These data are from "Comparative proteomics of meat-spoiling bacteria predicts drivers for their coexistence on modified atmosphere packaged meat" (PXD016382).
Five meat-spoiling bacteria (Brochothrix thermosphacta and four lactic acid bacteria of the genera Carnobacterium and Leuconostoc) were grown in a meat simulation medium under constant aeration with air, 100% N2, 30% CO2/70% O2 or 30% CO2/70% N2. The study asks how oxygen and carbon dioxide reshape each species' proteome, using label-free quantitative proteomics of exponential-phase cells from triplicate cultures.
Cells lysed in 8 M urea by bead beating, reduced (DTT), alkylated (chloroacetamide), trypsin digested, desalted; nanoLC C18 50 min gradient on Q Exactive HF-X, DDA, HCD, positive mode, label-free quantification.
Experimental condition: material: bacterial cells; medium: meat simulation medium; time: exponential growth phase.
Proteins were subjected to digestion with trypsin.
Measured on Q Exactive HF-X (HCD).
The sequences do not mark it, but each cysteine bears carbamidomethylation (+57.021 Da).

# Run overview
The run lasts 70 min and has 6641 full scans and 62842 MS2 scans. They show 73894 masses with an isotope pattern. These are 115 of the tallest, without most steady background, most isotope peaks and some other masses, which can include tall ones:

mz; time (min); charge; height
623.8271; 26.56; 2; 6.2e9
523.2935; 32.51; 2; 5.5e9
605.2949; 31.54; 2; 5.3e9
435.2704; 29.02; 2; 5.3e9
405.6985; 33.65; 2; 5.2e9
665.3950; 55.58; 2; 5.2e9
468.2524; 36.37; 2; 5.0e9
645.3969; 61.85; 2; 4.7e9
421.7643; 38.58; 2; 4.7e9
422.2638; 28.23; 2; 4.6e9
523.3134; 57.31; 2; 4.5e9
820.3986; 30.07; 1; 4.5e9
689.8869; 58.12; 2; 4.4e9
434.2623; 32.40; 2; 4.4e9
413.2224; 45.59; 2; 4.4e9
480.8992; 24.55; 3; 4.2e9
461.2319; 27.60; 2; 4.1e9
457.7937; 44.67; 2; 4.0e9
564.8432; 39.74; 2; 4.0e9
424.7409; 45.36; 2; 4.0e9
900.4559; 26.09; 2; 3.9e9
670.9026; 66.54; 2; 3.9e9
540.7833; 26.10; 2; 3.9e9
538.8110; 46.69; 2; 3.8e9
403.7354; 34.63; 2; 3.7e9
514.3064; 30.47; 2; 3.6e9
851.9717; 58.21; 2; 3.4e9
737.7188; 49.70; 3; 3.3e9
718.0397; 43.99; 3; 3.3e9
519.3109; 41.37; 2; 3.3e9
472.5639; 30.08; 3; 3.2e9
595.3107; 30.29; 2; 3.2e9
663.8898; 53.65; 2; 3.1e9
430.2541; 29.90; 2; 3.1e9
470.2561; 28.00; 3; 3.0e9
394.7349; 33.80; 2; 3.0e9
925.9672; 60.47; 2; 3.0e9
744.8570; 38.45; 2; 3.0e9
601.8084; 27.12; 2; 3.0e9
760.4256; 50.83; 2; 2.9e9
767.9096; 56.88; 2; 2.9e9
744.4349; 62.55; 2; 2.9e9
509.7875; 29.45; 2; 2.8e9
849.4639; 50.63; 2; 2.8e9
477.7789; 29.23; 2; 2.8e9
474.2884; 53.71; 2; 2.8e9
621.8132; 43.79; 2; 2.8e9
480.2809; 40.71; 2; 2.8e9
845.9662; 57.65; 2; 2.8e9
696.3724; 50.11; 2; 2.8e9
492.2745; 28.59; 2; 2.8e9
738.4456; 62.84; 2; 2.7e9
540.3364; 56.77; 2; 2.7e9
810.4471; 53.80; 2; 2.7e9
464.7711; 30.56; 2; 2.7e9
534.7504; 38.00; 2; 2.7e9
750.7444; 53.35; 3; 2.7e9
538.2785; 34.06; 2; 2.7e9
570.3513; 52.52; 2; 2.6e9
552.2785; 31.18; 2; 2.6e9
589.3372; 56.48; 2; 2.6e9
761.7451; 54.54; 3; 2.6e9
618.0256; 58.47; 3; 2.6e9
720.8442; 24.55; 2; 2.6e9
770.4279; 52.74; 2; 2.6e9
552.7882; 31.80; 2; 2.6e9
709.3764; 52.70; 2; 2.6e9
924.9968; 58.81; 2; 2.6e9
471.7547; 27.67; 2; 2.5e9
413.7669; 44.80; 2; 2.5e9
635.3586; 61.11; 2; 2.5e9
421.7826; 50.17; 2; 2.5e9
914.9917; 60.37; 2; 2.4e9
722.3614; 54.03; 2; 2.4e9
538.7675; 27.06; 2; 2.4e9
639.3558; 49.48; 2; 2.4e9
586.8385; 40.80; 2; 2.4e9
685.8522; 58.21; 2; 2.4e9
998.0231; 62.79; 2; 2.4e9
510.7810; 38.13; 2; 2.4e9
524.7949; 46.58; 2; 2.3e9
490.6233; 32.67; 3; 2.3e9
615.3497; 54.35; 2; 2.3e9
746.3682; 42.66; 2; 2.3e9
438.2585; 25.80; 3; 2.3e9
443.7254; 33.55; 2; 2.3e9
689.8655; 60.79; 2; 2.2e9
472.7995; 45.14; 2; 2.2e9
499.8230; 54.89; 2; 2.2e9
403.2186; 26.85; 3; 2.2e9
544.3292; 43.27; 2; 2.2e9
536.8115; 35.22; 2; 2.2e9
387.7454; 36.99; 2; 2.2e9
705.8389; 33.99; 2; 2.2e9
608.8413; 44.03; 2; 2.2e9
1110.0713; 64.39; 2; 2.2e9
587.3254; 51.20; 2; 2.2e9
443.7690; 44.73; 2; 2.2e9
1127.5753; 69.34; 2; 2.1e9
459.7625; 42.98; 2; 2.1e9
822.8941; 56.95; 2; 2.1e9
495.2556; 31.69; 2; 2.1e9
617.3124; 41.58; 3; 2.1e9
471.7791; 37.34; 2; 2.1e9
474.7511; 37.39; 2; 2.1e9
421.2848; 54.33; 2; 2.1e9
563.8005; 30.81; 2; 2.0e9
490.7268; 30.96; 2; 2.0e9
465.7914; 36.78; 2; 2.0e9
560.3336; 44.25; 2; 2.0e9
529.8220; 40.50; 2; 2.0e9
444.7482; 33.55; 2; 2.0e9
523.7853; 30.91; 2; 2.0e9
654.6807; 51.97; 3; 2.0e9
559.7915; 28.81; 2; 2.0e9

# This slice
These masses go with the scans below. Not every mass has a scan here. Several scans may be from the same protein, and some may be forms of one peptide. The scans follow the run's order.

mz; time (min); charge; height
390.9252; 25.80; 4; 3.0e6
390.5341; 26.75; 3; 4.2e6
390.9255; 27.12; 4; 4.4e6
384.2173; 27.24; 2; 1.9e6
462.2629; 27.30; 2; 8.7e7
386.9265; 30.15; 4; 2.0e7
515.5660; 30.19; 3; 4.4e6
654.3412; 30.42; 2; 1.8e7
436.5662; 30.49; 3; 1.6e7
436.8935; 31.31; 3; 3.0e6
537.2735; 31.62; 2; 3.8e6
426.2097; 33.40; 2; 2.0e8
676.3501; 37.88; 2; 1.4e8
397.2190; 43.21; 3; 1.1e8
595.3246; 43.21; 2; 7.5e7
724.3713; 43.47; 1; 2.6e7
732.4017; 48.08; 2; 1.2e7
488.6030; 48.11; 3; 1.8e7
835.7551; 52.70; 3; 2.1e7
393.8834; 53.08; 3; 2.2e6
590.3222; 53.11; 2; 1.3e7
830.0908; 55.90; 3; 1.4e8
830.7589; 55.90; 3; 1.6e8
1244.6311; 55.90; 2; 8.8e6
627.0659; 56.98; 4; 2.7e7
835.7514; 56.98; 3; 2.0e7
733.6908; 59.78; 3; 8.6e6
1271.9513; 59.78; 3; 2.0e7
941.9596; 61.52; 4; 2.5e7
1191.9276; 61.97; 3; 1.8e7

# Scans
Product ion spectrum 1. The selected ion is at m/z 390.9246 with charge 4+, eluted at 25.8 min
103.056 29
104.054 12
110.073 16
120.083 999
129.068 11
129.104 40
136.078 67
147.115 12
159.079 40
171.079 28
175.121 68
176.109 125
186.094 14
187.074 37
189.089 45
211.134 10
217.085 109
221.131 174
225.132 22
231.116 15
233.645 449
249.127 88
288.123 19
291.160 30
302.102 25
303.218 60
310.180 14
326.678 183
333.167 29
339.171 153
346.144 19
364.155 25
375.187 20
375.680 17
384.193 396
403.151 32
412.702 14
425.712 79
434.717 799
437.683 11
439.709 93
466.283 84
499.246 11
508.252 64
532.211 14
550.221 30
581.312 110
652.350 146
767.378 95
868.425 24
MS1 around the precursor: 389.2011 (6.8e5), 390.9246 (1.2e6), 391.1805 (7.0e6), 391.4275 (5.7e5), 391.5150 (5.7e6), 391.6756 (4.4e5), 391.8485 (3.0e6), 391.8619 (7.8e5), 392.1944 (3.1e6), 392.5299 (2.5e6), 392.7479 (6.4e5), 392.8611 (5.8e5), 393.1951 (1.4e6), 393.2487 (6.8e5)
Assigned peaks: none
Proposed peptides: not identified

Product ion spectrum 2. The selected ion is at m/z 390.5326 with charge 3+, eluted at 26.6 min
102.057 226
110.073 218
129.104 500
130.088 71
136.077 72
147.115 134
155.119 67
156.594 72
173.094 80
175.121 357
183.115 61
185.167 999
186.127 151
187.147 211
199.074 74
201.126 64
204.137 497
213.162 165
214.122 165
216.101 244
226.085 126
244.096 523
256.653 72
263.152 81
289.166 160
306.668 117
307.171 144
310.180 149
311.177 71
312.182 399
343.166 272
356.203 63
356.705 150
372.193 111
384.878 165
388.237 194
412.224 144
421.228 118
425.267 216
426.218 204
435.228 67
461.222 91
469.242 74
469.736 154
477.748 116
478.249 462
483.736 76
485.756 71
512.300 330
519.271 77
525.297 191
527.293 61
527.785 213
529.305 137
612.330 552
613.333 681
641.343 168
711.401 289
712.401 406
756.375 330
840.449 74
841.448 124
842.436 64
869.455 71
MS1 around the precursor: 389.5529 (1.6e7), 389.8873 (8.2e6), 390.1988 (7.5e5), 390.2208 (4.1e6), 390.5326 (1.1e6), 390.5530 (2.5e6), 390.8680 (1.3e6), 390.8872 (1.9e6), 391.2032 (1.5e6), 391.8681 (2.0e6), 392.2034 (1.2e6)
Assigned peaks:
mz,ion
175.121,y1+
312.182,y2+
156.594,y2++
840.449,y6+
372.193,b6++
102.057,a1+
110.073,imm(H)
Proposed peptides:
1. EEAKERDHR (90%)
Probable co-eluting peptide: IVNEVSHVNR, charge 3, m/z 389.55; its peaks: b2+ 213.162, y2+ 289.166, y3+ 388.237, y4+ 525.297, y5+ 612.330, y6+ 711.401

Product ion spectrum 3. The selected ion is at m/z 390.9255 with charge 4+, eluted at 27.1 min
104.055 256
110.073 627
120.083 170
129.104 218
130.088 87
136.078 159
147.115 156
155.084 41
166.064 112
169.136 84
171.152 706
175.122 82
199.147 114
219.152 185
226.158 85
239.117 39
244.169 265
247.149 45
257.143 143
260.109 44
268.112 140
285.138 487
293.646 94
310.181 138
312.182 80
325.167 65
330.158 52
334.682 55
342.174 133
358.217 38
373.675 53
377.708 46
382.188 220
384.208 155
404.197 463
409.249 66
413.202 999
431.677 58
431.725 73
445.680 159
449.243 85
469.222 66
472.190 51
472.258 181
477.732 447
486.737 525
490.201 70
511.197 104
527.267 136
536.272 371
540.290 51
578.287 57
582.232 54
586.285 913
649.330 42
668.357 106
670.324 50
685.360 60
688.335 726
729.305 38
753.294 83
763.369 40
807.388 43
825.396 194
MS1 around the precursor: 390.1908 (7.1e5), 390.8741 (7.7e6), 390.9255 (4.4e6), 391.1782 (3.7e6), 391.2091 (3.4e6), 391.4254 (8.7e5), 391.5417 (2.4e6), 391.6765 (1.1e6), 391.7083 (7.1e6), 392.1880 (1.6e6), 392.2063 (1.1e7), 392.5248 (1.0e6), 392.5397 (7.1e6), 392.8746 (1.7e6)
Assigned peaks:
mz,ion
147.115,y1+
310.181,y2+
409.249,y3+
540.290,y4+
753.294,b6+
445.680,b7++
511.197,b8++
472.190,b11+++
129.104,y1-H2O+
130.088,y1-NH3+
104.055,imm(M)
110.073,imm(H)
136.078,imm(Y)
Proposed peptides:
1. PM[Oxidation]NCPHHMMVYK (65%)
2. PMNCPHHM[Oxidation]MVYK (5%)
Localization is not certain.

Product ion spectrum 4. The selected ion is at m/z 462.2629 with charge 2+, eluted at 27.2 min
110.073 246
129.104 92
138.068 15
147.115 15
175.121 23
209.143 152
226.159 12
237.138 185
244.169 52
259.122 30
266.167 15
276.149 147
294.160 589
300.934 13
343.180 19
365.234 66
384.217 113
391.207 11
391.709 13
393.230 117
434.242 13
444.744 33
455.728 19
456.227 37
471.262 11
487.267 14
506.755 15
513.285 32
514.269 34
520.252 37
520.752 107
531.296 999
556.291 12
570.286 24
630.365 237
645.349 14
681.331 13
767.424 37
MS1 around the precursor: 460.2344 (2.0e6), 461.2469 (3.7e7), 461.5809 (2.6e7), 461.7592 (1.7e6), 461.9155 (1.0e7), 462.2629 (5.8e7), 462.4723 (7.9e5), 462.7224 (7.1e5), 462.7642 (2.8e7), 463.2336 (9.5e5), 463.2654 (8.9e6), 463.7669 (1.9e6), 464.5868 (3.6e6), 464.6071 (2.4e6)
Assigned peaks:
mz,ion
175.121,y1+
434.242,y4+
531.296,y5+
630.365,y6+
767.424,y7+
384.217,y7++
294.160,b3+
393.230,b4+
513.285,y5-H2O+
514.269,y5-NH3+
276.149,b3-H2O+
129.104,a2+
266.167,a3+
365.234,a4+
209.143,internal VH-CO
237.138,internal VH
110.073,imm(H)
Proposed peptides:
1. GVHVPTTGR (99%)

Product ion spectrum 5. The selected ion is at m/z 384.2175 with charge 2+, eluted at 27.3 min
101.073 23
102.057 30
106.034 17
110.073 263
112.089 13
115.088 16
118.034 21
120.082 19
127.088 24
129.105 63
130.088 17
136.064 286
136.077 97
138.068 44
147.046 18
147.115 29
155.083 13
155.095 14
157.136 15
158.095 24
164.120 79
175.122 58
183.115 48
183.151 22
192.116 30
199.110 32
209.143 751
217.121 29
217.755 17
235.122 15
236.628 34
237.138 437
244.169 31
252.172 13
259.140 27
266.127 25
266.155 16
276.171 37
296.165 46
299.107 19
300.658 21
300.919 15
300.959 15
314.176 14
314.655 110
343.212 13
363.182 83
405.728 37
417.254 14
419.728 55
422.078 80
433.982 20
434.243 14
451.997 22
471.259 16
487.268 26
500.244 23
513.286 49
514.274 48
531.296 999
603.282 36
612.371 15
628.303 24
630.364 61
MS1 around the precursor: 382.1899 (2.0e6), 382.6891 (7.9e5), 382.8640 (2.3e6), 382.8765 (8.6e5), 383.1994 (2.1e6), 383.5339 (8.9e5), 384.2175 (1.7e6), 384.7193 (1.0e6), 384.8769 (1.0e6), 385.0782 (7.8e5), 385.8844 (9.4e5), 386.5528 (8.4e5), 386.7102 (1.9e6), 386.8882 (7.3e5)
Against scan 4, this peptide measures about 156.09 Da lighter. Shared peaks include that scan's y1+, y4+, y5+ and y6+. Moved by the same mass: scan 4's b4+ to 237.138 (b2+ here).
Assigned peaks:
mz,ion
175.122,y1+
434.243,y4+
531.296,y5+
266.155,y5++
630.364,y6+
237.138,b2+
158.095,y1-NH3+
513.286,y5-H2O+
514.274,y5-NH3+
209.143,a2+
199.110,internal PT
110.073,imm(H)
112.089,imm(R-NH3)
Proposed peptides:
1. HVPTTGR (95%)

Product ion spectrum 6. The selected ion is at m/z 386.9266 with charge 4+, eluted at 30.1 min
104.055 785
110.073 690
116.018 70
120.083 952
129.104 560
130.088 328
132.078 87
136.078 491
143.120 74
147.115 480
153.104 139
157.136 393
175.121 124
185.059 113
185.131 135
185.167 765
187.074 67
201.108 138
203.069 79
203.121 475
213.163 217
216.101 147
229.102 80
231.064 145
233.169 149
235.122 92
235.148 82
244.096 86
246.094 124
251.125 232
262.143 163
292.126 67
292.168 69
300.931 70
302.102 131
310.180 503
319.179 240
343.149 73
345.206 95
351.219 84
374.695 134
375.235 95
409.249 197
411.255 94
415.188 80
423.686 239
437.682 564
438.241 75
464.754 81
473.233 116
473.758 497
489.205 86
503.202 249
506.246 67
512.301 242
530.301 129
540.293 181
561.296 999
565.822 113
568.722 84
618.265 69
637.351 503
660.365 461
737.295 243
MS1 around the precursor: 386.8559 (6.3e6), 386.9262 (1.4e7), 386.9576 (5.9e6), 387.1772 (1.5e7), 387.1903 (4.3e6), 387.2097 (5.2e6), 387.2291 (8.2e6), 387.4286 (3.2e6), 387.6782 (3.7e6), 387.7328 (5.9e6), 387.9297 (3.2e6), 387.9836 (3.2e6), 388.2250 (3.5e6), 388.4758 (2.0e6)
Assigned peaks:
mz,ion
147.115,y1+
310.180,y2+
409.249,y3+
540.293,y4+
473.233,y7++
229.102,b2+
343.149,b3+
737.295,b6+
437.682,b7++
292.126,b7+++
503.202,b8++
568.722,b9++
618.265,b10++
129.104,y1-H2O+
130.088,y1-NH3+
292.168,y2-H2O+
201.108,a2+
104.055,imm(M)
110.073,imm(H)
136.078,imm(Y)
Proposed peptides:
1. PMNCPHHMMVYK (99%)

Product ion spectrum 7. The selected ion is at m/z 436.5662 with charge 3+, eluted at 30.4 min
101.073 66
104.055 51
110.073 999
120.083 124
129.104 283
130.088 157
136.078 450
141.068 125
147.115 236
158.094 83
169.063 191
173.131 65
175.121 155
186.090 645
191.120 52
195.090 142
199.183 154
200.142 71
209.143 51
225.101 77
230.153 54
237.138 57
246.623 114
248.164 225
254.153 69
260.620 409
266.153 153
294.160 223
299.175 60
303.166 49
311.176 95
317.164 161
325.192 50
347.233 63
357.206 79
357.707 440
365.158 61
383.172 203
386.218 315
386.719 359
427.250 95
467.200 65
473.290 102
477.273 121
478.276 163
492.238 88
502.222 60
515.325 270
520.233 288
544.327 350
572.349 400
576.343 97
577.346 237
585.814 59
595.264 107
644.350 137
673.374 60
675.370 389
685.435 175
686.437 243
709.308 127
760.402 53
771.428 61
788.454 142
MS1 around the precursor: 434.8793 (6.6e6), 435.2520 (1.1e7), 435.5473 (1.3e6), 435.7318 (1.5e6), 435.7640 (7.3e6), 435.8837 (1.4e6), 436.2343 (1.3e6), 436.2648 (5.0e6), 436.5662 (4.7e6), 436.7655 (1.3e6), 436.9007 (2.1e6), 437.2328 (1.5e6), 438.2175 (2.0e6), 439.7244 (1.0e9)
Assigned peaks:
mz,ion
175.121,y1+
473.290,y4+
544.327,y5+
675.370,y6+
788.454,y7+
585.814,y11++
225.101,b2+
383.172,b4+
520.233,b5+
260.620,b5++
317.164,b6++
158.094,y1-NH3+
771.428,y7-NH3+
386.218,y7-NH3++
365.158,b4-H2O+
502.222,b5-H2O+
492.238,a5+
299.175,internal NAL
104.055,imm(M)
110.073,imm(H)
Proposed peptides:
1. HSSAHLMANALR (99%)

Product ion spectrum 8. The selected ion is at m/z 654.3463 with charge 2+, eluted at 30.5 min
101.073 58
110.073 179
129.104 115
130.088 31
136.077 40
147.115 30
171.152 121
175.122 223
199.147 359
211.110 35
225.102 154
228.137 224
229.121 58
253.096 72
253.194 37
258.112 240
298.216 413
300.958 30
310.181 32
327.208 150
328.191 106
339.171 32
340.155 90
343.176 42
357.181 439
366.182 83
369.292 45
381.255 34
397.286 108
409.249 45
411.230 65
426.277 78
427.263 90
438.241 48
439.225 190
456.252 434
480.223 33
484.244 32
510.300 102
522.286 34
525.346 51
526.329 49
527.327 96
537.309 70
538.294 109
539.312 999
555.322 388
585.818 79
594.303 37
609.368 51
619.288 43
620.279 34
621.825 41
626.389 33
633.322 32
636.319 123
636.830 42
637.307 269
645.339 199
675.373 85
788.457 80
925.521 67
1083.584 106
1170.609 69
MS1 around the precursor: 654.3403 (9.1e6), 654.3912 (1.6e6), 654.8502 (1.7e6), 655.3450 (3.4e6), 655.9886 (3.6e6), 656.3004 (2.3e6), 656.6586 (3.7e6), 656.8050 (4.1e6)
The same neutral mass as scan 7, at another charge and at about the same time. The peaks in common include that scan's b2+, y1+, y6+, y7+ and y11++.
Assigned peaks:
mz,ion
175.122,y1+
675.373,y6+
788.457,y7+
925.521,y8+
1083.584,y10+
1170.609,y11+
585.818,y11++
225.102,b2+
633.322,b6+
645.339,p-H2O++
110.073,imm(H)
Proposed peptides:
1. HSSAHLMANALR (99%)

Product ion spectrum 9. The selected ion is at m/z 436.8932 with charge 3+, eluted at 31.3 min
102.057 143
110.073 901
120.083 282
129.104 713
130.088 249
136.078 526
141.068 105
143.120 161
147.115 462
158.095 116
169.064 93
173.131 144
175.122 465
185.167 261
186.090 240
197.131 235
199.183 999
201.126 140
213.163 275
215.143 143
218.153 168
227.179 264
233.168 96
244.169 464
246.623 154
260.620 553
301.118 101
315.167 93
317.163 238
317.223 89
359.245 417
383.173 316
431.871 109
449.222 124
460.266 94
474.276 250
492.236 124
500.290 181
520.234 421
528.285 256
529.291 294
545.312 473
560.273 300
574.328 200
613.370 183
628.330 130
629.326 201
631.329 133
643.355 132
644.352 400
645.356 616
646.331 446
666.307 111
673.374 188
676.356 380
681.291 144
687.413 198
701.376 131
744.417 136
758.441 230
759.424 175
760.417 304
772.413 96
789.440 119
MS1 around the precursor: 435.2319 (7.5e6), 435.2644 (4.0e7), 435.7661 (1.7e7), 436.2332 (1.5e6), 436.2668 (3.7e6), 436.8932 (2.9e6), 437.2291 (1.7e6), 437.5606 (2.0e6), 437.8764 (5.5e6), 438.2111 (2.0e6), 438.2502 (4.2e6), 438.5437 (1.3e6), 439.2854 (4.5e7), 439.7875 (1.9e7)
Relative to scan 8, this peptide measures about 0.98 Da heavier. The peaks in common include that scan's y1+. Shifted by that mass: scan 8's y6+ to 676.356, y7+ to 789.440.
Assigned peaks:
mz,ion
175.122,y1+
359.245,y3+
474.276,y4+
545.312,y5+
676.356,y6+
789.440,y7+
383.173,b4+
520.234,b5+
260.620,b5++
317.163,b6++
158.095,y1-NH3+
528.285,y5-NH3+
772.413,y7-NH3+
492.236,a5+
110.073,imm(H)
Proposed peptides:
1. HSSAHLMAN[Deamidated]ALR (99%)

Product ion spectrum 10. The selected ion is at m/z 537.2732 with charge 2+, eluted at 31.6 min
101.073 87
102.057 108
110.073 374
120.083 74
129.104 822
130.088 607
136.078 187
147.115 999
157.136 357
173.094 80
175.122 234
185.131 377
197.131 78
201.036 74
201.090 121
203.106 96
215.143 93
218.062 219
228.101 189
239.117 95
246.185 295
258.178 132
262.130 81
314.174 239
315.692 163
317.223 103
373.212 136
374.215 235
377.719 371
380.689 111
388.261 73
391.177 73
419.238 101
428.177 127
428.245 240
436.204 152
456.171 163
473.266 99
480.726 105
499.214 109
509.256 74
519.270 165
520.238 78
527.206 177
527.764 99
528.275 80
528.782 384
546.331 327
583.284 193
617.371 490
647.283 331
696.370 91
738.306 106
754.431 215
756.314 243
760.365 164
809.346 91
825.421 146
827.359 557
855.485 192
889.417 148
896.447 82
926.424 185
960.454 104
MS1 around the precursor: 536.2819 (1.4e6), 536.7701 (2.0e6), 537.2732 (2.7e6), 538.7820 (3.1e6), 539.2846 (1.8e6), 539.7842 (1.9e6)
Assigned peaks:
mz,ion
175.122,y1+
647.283,y5+
760.365,y6+
380.689,y6++
889.417,y7+
960.454,y8+
480.726,y8++
185.131,b2+
314.174,b3+
583.284,y5-CH4SO+
696.370,y6-CH4SO+
436.204,y7-H2O++
896.447,y8-CH4SO+
157.136,a2+
528.275,p-H2O++
102.057,imm(E)
110.073,imm(H)
Proposed peptides:
1. IAELGMM[Oxidation]HR (50%)
2. IAELGM[Oxidation]MHR (50%)
Localization is not certain.

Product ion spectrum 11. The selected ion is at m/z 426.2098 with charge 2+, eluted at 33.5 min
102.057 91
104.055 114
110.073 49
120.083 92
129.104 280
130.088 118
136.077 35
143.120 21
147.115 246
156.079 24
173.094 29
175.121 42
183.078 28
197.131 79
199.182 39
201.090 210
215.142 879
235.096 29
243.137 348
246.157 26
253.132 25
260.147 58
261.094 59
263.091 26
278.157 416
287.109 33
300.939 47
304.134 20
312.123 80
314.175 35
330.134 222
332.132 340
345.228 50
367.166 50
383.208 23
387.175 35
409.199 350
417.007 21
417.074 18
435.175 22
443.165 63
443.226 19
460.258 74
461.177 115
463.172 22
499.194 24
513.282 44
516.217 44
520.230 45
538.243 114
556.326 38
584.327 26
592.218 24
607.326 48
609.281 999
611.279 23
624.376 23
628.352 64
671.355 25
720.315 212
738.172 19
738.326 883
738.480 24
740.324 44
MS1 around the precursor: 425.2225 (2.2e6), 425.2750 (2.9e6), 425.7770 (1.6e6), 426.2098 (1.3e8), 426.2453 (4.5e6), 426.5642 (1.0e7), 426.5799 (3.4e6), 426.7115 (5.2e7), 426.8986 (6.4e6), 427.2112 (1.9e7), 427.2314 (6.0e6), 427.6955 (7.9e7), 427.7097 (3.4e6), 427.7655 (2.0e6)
Assigned peaks:
mz,ion
147.115,y1+
278.157,y2+
409.199,y3+
538.243,y4+
609.281,y5+
738.326,y6+
243.137,b2+
314.175,b3+
129.104,y1-H2O+
130.088,y1-NH3+
260.147,y2-H2O+
520.230,y4-H2O+
720.315,y6-H2O+
215.142,a2+
173.094,internal EA-CO
183.078,internal EA-H2O
201.090,internal EA
235.096,internal MM-CO
261.094,internal EM
263.091,internal MM
312.123,internal EAE-H2O
330.134,internal EAE
332.132,internal AEM
461.177,internal EAEM
463.172,internal AEMM
102.057,imm(E)
104.055,imm(M)
Proposed peptides:
1. IEAEMMK (99%)

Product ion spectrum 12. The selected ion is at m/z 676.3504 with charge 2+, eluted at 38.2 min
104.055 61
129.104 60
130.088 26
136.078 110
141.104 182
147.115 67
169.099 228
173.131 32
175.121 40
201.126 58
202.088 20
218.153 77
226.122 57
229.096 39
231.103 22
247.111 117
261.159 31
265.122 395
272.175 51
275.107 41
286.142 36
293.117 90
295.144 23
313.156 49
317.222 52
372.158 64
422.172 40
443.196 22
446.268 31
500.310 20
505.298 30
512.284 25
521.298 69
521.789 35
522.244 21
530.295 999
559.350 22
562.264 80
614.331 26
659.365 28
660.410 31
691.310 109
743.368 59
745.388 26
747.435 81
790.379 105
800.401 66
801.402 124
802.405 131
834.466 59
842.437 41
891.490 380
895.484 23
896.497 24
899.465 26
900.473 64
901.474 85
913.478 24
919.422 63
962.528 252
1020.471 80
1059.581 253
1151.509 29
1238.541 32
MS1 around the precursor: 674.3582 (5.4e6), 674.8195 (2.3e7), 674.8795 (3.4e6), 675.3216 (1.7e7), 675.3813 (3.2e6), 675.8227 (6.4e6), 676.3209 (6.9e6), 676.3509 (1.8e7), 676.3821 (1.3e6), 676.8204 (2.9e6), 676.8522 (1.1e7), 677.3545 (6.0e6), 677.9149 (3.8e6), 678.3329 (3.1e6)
Assigned peaks:
mz,ion
147.115,y1+
218.153,y2+
317.222,y3+
446.268,y4+
559.350,y5+
747.435,y7+
834.466,y8+
891.490,y9+
962.528,y10+
1059.581,y11+
530.295,y11++
293.117,b2+
129.104,y1-H2O+
130.088,y1-NH3+
201.126,y2-NH3+
275.107,b2-H2O+
372.158,b3-H2O+
443.196,b4-H2O+
265.122,a2+
141.104,internal PA-CO
169.099,internal PA
226.122,internal PAG
313.156,internal PAGS
136.078,imm(Y)
Proposed peptides:
1. EYPAGSSTLEVAK (99%)
Probable co-eluting peptide: ISMTEVEGDNTR, charge 2, m/z 676.32; its peaks: y1+ 175.121, b5+ 562.264, y6+ 691.310, b7+ 790.379, y8+ 919.422, y9+ 1020.471, y10+ 1151.509, y11+ 1238.541

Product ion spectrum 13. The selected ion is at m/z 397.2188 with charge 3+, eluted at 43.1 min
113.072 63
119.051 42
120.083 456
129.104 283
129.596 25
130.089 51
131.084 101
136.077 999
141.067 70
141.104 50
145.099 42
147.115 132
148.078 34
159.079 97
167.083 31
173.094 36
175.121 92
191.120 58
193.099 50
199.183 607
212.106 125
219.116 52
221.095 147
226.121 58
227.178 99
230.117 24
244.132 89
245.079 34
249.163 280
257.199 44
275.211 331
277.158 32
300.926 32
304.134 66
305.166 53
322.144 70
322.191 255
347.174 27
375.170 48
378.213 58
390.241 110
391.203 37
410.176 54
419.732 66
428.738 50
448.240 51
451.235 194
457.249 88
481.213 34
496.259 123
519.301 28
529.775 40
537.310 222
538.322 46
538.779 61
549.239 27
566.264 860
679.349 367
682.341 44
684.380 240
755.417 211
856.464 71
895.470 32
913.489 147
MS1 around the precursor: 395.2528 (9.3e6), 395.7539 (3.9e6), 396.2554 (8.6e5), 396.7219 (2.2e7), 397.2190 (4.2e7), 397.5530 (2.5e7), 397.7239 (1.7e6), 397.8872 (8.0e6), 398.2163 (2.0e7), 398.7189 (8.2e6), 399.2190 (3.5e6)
Assigned peaks:
mz,ion
147.115,y1+
275.211,y2+
390.241,y3+
537.310,y4+
684.380,y5+
755.417,y6+
378.213,y6++
856.464,y7+
428.738,y7++
913.489,y8+
457.249,y8++
305.166,y8+++
538.779,y9++
277.158,b2+
129.104,y1-H2O+
130.089,y1-NH3+
257.199,y2-H2O+
129.596,y2-NH3++
519.301,y4-H2O+
419.732,y7-H2O++
895.470,y8-H2O+
448.240,y8-H2O++
529.775,y9-H2O++
249.163,a2+
131.084,internal GT-CO
141.067,internal GT-H2O
145.099,internal TA-CO
159.079,internal GT
173.094,internal TA
191.120,internal AF-CO
193.099,internal YG-CO
212.106,internal GTA-H2O
219.116,internal AF
221.095,internal YG
230.117,internal GTA
244.132,internal DK
304.134,internal YGT-H2O
322.144,internal YGT
391.203,internal FDK
410.176,internal FFD
481.213,internal AFFD
120.083,imm(F)
136.077,imm(Y)
Proposed peptides:
1. IYGTAFFDKK (99%)

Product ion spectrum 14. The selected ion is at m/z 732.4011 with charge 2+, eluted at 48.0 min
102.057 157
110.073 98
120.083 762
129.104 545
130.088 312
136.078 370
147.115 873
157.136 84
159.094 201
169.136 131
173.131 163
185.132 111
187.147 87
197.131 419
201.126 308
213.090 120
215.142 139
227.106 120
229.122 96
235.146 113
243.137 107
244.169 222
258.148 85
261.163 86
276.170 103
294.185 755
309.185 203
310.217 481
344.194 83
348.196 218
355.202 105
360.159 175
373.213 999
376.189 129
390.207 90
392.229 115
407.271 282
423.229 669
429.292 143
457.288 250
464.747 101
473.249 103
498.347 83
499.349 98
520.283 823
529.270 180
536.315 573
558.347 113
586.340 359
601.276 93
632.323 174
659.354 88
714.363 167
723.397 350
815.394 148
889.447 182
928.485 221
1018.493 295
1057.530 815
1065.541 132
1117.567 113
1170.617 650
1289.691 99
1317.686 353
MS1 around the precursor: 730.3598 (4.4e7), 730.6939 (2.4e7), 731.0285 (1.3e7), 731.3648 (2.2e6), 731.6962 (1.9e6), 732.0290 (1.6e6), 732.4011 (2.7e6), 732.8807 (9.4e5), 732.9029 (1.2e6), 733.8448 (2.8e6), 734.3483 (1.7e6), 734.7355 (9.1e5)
Assigned peaks:
mz,ion
147.115,y1+
294.185,y2+
407.271,y3+
536.315,y4+
229.122,b2+
815.394,b7+
928.485,b8+
464.747,b8++
1057.530,b9+
529.270,b9++
1170.617,b10+
1317.686,b11+
129.104,y1-H2O+
130.088,y1-NH3+
102.057,a1+
201.126,a2+
1289.691,a11+
723.397,p-H2O++
157.136,internal AL-CO
185.132,internal AL
215.142,internal LE-CO
243.137,internal LE
261.163,internal LF
390.207,internal ELF
120.083,imm(F)
Proposed peptides:
1. EVTREEALELFK (99%)

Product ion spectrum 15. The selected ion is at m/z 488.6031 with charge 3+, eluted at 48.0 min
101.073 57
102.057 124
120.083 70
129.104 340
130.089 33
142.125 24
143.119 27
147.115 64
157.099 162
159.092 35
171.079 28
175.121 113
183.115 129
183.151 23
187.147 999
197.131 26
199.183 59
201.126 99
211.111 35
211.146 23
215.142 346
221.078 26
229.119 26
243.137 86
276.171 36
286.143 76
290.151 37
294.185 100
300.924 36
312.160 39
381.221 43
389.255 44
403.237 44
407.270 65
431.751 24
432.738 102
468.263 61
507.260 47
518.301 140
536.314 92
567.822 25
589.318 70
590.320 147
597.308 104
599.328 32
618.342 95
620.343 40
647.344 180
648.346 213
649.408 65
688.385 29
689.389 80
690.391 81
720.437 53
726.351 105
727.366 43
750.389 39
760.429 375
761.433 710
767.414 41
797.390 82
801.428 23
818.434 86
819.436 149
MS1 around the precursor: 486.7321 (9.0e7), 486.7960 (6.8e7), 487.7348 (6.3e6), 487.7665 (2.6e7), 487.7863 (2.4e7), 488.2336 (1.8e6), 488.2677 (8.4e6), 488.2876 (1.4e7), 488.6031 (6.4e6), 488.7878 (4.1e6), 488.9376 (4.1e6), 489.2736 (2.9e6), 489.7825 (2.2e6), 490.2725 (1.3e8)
The same neutral mass as scan 14, at another charge and at about the same time. Recurring here: that scan's b2+, y1+, y2+, y3+ and y4+.
Assigned peaks:
mz,ion
147.115,y1+
294.185,y2+
407.270,y3+
536.314,y4+
720.437,y6+
567.822,y9++
618.342,y10++
229.119,b2+
129.104,y1-H2O+
130.089,y1-NH3+
518.301,y4-H2O+
211.111,b2-H2O+
312.160,b3-H2O+
468.263,b4-H2O+
597.308,b5-H2O+
726.351,b6-H2O+
797.390,b7-H2O+
102.057,a1+
201.126,a2+
120.083,imm(F)
Proposed peptides:
1. EVTREEALELFK (99%)
Probable co-eluting peptide: GVEVWLDR, charge 2, m/z 487.26; its peaks: b2+ 157.099, y1+ 175.121, b3+ 286.143, y2+ 290.151, y3+ 403.237, y4+ 589.318, y5+ 688.385

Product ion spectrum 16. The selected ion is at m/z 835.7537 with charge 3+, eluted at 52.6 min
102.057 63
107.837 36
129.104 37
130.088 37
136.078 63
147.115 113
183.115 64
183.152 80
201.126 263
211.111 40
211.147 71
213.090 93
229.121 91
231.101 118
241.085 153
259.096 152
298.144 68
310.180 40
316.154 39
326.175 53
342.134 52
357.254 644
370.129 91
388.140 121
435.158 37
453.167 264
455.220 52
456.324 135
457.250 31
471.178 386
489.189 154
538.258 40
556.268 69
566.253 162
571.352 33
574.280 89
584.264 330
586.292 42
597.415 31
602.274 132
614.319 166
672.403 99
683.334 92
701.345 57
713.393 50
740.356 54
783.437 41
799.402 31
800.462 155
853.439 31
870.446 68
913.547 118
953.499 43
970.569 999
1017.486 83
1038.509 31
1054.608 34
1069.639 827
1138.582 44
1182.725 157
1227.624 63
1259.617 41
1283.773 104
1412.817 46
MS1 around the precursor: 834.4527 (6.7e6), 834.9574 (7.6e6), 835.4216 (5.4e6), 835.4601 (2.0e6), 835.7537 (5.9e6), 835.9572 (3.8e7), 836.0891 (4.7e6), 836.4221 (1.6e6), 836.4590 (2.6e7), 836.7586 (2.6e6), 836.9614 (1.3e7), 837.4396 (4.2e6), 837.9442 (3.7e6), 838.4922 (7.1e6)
Assigned peaks:
mz,ion
147.115,y1+
310.180,y2+
457.250,y3+
586.292,y4+
799.402,y6+
870.446,y7+
1017.486,y8+
1227.624,y10+
614.319,y10++
1038.509,y17++
1138.582,y19++
229.121,b2+
316.154,b3+
129.104,y1-H2O+
130.088,y1-NH3+
211.111,b2-H2O+
298.144,b3-H2O+
1259.617,b11-H2O+
102.057,a1+
201.126,a2+
136.078,imm(Y)
Proposed peptides:
1. EVSLGYQHVYTPIM[Oxidation]ANVEFYK picked at isotope +1 (99%)

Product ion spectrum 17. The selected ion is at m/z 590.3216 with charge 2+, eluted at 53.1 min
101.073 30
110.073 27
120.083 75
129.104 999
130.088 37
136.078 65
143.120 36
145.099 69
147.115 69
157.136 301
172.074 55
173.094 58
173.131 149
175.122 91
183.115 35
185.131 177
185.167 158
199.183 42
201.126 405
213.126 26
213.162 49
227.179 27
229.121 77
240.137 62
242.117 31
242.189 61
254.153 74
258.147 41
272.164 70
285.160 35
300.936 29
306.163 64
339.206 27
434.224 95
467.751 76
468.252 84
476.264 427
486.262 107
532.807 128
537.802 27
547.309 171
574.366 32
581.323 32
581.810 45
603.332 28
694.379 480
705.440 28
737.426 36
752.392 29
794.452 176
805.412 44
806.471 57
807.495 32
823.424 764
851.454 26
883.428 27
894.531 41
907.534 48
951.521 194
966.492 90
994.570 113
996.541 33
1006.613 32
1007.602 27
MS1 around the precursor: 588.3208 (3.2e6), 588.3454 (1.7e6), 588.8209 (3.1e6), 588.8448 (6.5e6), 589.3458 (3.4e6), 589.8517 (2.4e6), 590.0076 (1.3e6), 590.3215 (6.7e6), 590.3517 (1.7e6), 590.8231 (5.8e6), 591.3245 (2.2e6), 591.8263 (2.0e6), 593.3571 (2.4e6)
Assigned peaks:
mz,ion
175.122,y1+
306.163,y2+
434.224,y3+
547.309,y4+
694.379,y5+
823.424,y6+
951.521,y7+
476.264,y7++
532.807,y8++
229.121,b2+
486.262,b4+
805.412,y6-H2O+
467.751,y7-NH3++
339.206,b3-H2O+
468.252,b4-H2O+
201.126,a2+
581.810,p-NH3++
240.137,internal KE-H2O
242.189,internal LK
258.147,internal KE
101.073,imm(Q)
120.083,imm(F)
Proposed peptides:
1. DLKEFLQMR (99%)

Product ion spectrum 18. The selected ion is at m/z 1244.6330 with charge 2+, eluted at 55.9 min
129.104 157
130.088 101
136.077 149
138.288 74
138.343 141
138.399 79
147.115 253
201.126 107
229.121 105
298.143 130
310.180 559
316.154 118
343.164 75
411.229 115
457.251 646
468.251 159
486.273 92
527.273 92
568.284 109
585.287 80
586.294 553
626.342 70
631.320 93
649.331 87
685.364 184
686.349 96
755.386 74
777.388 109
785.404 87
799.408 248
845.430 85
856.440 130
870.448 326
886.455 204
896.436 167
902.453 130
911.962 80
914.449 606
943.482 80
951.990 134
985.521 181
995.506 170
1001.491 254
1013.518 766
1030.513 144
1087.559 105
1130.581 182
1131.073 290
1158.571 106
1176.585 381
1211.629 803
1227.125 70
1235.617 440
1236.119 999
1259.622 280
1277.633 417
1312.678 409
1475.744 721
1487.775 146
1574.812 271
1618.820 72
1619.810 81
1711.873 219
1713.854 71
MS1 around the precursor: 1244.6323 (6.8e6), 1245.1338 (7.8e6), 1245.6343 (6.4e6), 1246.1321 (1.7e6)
Assigned peaks:
mz,ion
147.115,y1+
310.180,y2+
457.251,y3+
586.294,y4+
685.364,y5+
799.408,y6+
870.448,y7+
1001.491,y8+
1211.629,y10+
1312.678,y11+
1475.744,y12+
1574.812,y13+
1711.873,y14+
856.440,y14++
1030.513,y17++
1130.581,y19++
229.121,b2+
316.154,b3+
649.331,b6+
777.388,b7+
914.449,b8+
1013.518,b9+
1176.585,b10+
1277.633,b11+
1487.775,b13+
1618.820,b14+
845.430,b15++
902.453,b16++
951.990,b17++
129.104,y1-H2O+
130.088,y1-NH3+
568.284,y4-H2O+
911.962,y15-NH3++
298.143,b3-H2O+
411.229,b4-H2O+
468.251,b5-H2O+
631.320,b6-H2O+
896.436,b8-H2O+
995.506,b9-H2O+
1158.571,b10-H2O+
1259.622,b11-H2O+
943.482,b17-NH3++
201.126,a2+
886.455,a8+
985.521,a9+
1235.617,p-H2O++
1236.119,p-NH3++
343.164,internal NVE
527.273,internal PIMAN
626.342,internal PIMANV
136.077,imm(Y)
1131.073,y19++ iso1
1619.810,b14+ iso1
Proposed peptides:
1. EVSLGYQHVYTPIMANVEFYK (99%)

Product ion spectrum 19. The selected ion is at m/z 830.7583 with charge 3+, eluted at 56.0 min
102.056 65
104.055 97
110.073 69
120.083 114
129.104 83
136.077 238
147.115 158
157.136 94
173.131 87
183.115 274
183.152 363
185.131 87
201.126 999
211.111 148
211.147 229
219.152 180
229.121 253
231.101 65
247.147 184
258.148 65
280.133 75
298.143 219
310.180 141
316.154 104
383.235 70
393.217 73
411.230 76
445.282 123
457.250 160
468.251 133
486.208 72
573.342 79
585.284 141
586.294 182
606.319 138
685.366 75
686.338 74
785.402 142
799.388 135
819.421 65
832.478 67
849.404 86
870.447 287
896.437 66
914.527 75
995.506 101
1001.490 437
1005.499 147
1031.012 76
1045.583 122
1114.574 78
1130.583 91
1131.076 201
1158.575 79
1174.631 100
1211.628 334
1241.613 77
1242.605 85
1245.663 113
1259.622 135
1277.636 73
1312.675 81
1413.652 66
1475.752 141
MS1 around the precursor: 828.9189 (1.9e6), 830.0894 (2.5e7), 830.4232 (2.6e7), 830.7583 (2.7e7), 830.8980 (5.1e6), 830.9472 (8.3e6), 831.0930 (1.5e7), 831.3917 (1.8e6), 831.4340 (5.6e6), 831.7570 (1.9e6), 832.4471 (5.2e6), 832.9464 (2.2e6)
Assigned peaks:
mz,ion
147.115,y1+
310.180,y2+
457.250,y3+
586.294,y4+
685.366,y5+
870.447,y7+
1001.490,y8+
1114.574,y9+
1211.628,y10+
606.319,y10++
1312.675,y11+
1475.752,y12+
1130.583,y19++
229.121,b2+
316.154,b3+
1277.636,b11+
129.104,y1-H2O+
211.111,b2-H2O+
298.143,b3-H2O+
411.230,b4-H2O+
468.251,b5-H2O+
896.437,b8-H2O+
995.506,b9-H2O+
1158.575,b10-H2O+
1259.622,b11-H2O+
102.056,a1+
201.126,a2+
183.152,internal PI-CO
211.147,internal PI
258.148,internal SLG
104.055,imm(M)
110.073,imm(H)
120.083,imm(F)
136.077,imm(Y)
1131.076,y19++ iso1
Proposed peptides:
1. EVSLGYQHVYTPIMANVEFYK picked at isotope +2 (99%)

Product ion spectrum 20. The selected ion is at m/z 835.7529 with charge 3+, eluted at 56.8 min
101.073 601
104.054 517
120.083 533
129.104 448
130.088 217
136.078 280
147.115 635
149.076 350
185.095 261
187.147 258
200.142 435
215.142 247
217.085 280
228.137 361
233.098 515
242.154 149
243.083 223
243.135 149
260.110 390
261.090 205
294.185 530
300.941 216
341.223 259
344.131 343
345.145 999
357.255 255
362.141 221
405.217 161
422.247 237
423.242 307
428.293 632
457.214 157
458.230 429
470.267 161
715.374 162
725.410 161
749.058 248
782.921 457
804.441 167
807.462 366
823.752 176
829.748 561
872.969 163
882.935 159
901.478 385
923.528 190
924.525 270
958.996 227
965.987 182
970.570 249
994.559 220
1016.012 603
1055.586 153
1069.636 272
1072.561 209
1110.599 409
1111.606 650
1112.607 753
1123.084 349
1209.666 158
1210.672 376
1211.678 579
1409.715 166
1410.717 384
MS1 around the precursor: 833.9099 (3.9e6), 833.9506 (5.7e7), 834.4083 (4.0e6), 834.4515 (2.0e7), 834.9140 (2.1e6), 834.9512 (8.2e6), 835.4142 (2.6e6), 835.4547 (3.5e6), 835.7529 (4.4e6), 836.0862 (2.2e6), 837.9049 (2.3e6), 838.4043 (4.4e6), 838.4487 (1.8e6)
Assigned peaks:
mz,ion
147.115,y1+
294.185,y2+
804.441,y13++
872.969,y14++
901.478,y15++
958.996,y16++
1016.012,y17++
1072.561,y18++
715.374,y18+++
1123.084,y19++
749.058,y19+++
261.090,b2+
362.141,b3+
129.104,y1-H2O+
130.088,y1-NH3+
405.217,y3-H2O+
243.083,b2-H2O+
344.131,b3-H2O+
457.214,b4-H2O+
233.098,a2+
829.748,p-H2O+++
470.267,internal DQIL
101.073,imm(Q)
104.054,imm(M)
120.083,imm(F)
Proposed peptides:
1. EMTLNDGHTFVRPDQILDEFK (90%)

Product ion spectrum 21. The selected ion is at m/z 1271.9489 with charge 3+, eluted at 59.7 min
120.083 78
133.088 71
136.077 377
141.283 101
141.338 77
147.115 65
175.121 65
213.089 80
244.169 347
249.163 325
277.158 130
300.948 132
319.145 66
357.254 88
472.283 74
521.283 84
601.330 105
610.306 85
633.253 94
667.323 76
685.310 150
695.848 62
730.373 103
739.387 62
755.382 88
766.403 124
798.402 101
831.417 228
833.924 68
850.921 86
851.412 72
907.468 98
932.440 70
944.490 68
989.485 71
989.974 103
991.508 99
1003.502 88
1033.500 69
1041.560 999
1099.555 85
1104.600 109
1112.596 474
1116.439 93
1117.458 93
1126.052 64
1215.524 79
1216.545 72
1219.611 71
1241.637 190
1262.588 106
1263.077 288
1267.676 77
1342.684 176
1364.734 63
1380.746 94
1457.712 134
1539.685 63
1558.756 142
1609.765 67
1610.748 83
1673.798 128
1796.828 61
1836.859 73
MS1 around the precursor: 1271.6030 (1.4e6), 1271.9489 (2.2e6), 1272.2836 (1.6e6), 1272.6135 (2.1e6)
Assigned peaks:
mz,ion
147.115,y1+
244.169,y2+
357.254,y3+
472.283,y4+
601.330,y5+
730.373,y6+
831.417,y7+
1041.560,y9+
521.283,y9++
1112.596,y10+
1241.637,y11+
1342.684,y12+
1457.712,y13+
1558.756,y14+
1673.798,y15+
1836.859,y16+
277.158,b2+
739.387,b6+
1267.676,b12+
1380.746,b13+
833.924,b16++
907.468,b17++
249.163,a2+
213.089,internal PD
319.145,internal NGF
610.306,internal PDIHF
667.323,internal PDIHFG
685.310,internal PITEED
120.083,imm(F)
136.077,imm(Y)
Proposed peptides:
1. LYPDIHFGVGPAIDNGFYYDTDTEAPITEEDLPK picked at isotope +1 (50%)
2. LYPDIHFGVGPAIDN[Deamidated]GFYYDTDTEAPITEEDLPK (30%)
The 1 Da shift has two readings: isotope or deamidation.

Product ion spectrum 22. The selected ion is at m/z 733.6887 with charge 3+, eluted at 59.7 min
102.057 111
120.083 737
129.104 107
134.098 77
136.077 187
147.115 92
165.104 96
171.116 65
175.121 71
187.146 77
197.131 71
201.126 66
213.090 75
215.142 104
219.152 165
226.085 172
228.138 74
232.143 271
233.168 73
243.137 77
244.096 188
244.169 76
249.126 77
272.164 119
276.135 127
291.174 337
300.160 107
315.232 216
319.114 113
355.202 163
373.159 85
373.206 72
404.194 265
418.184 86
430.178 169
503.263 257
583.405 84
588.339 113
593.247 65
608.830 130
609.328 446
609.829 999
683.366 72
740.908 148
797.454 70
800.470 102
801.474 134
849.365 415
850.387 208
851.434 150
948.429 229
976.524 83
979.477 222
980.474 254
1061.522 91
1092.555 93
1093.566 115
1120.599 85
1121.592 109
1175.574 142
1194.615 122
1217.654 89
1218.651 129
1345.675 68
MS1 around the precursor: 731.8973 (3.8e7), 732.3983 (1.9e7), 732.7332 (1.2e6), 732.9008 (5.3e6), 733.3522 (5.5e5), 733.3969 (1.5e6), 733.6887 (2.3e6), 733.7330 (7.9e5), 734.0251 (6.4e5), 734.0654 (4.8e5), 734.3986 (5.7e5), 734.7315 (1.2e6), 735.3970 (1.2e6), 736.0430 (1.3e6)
Assigned peaks:
mz,ion
147.115,y1+
948.429,y8+
1061.522,y9+
1217.654,y10+
609.328,y10++
1345.675,y11+
129.104,y1-H2O+
120.083,imm(F)
136.077,imm(Y)
609.829,y10++ iso1
1218.651,y10+ iso1
Proposed peptides:
1. GDSSNKMMQRIYGTAFFDK picked at isotope +3 (20%)
2. GDSSN[Deamidated]KMMQRIYGTAFFDK picked at isotope +2 (10%)
The 1 Da shift has two readings: isotope or deamidation.

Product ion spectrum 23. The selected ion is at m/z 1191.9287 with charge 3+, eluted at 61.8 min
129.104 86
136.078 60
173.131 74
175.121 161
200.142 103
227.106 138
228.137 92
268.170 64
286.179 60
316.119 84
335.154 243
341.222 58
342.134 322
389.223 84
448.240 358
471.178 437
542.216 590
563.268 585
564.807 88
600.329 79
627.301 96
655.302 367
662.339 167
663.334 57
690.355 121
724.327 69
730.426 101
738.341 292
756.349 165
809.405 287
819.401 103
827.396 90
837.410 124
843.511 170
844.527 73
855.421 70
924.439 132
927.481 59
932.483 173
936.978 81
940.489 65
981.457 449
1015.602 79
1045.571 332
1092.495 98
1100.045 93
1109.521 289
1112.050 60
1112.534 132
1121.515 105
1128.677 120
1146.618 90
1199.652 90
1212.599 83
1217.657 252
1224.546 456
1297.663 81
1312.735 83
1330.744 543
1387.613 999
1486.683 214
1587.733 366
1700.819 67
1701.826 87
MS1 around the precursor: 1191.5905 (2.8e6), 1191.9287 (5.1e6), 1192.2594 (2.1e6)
Assigned peaks:
mz,ion
175.121,y1+
335.154,y2+
448.240,y3+
563.268,y4+
662.339,y5+
809.405,y6+
924.439,y7+
981.457,y8+
1109.521,y9+
1224.546,y10+
1387.613,y11+
1486.683,y12+
1587.733,y13+
1700.819,y14+
1121.515,y19++
690.355,b6+
819.401,b7+
932.483,b8+
1045.571,b9+
1146.618,b10+
1217.657,b11+
1330.744,b12+
1092.495,y9-NH3+
564.807,b10-H2O++
1199.652,b11-H2O+
600.329,b11-H2O++
1312.735,b12-H2O+
927.481,b17-H2O++
227.106,internal PE
268.170,internal ITA-H2O
286.179,internal ITA
316.119,internal DEA
342.134,internal PED
389.223,internal PYK
471.178,internal PEDE
542.216,internal PEDEA
655.302,internal PEDEAI
730.426,internal PYKVEL
136.078,imm(Y)
1701.826,y14+ iso1
Proposed peptides:
1. SDPYKVELITALPEDEAITVYDQGDFVDLCR picked at isotope +2 (99%)

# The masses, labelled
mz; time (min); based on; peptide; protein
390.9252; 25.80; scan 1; unassigned; -
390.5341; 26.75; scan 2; EEAKERDHR; a variant or close relative of thrS
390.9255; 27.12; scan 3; PM[Oxidation]NCPHHMMVYK (uncertain); thrS, if the peptide is right
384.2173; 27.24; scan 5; HVPTTGR; thrS
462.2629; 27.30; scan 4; GVHVPTTGR; thrS
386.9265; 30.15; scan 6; PMNCPHHMMVYK; thrS
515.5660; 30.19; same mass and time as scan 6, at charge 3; PMNCPHHMMVYK; thrS
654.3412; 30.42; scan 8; HSSAHLMANALR; thrS
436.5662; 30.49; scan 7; HSSAHLMANALR; thrS
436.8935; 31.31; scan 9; HSSAHLMAN[Deamidated]ALR; thrS
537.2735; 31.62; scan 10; IAELGMM[Oxidation]HR (site uncertain); thrS
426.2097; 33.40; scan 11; IEAEMMK; thrS
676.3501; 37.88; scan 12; EYPAGSSTLEVAK; thrS
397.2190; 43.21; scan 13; IYGTAFFDKK; thrS
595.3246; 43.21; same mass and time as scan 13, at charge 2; IYGTAFFDKK; thrS
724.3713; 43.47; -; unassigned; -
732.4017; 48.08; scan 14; EVTREEALELFK; thrS
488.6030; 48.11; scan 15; EVTREEALELFK; thrS
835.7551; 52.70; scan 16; EVSLGYQHVYTPIM[Oxidation]ANVEFYK picked at isotope +1; thrS
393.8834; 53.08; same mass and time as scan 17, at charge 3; DLKEFLQMR; thrS
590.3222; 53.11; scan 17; DLKEFLQMR; thrS
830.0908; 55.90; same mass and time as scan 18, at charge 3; EVSLGYQHVYTPIMANVEFYK; thrS
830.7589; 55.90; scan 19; EVSLGYQHVYTPIMANVEFYK picked at isotope +2; thrS
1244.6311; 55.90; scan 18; EVSLGYQHVYTPIMANVEFYK; thrS
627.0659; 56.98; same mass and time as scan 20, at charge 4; EMTLNDGHTFVRPDQILDEFK; thrS
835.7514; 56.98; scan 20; EMTLNDGHTFVRPDQILDEFK; thrS
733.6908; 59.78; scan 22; GDSSNKMMQRIYGTAFFDK picked at isotope +3 (only a guess); a variant or close relative of thrS, if the peptide is right
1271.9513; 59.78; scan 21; LYPDIHFGVGPAIDNGFYYDTDTEAPITEEDLPK picked at isotope +1 (only a guess); thrS, if the peptide is right
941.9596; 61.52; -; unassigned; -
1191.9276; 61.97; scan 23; SDPYKVELITALPEDEAITVYDQGDFVDLCR picked at isotope +2; thrS

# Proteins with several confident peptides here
- Scans 2, 4, 5, 6, 7, 8, 9, 10, 11, 12, 13, 14, 15, 16, 17, 18, 19, 20 and 23: 14 peptides of Threonine--tRNA ligase (thrS, A0AAW9KAG6) or of its close relatives. Scans 3, 21 and 22 may belong here too.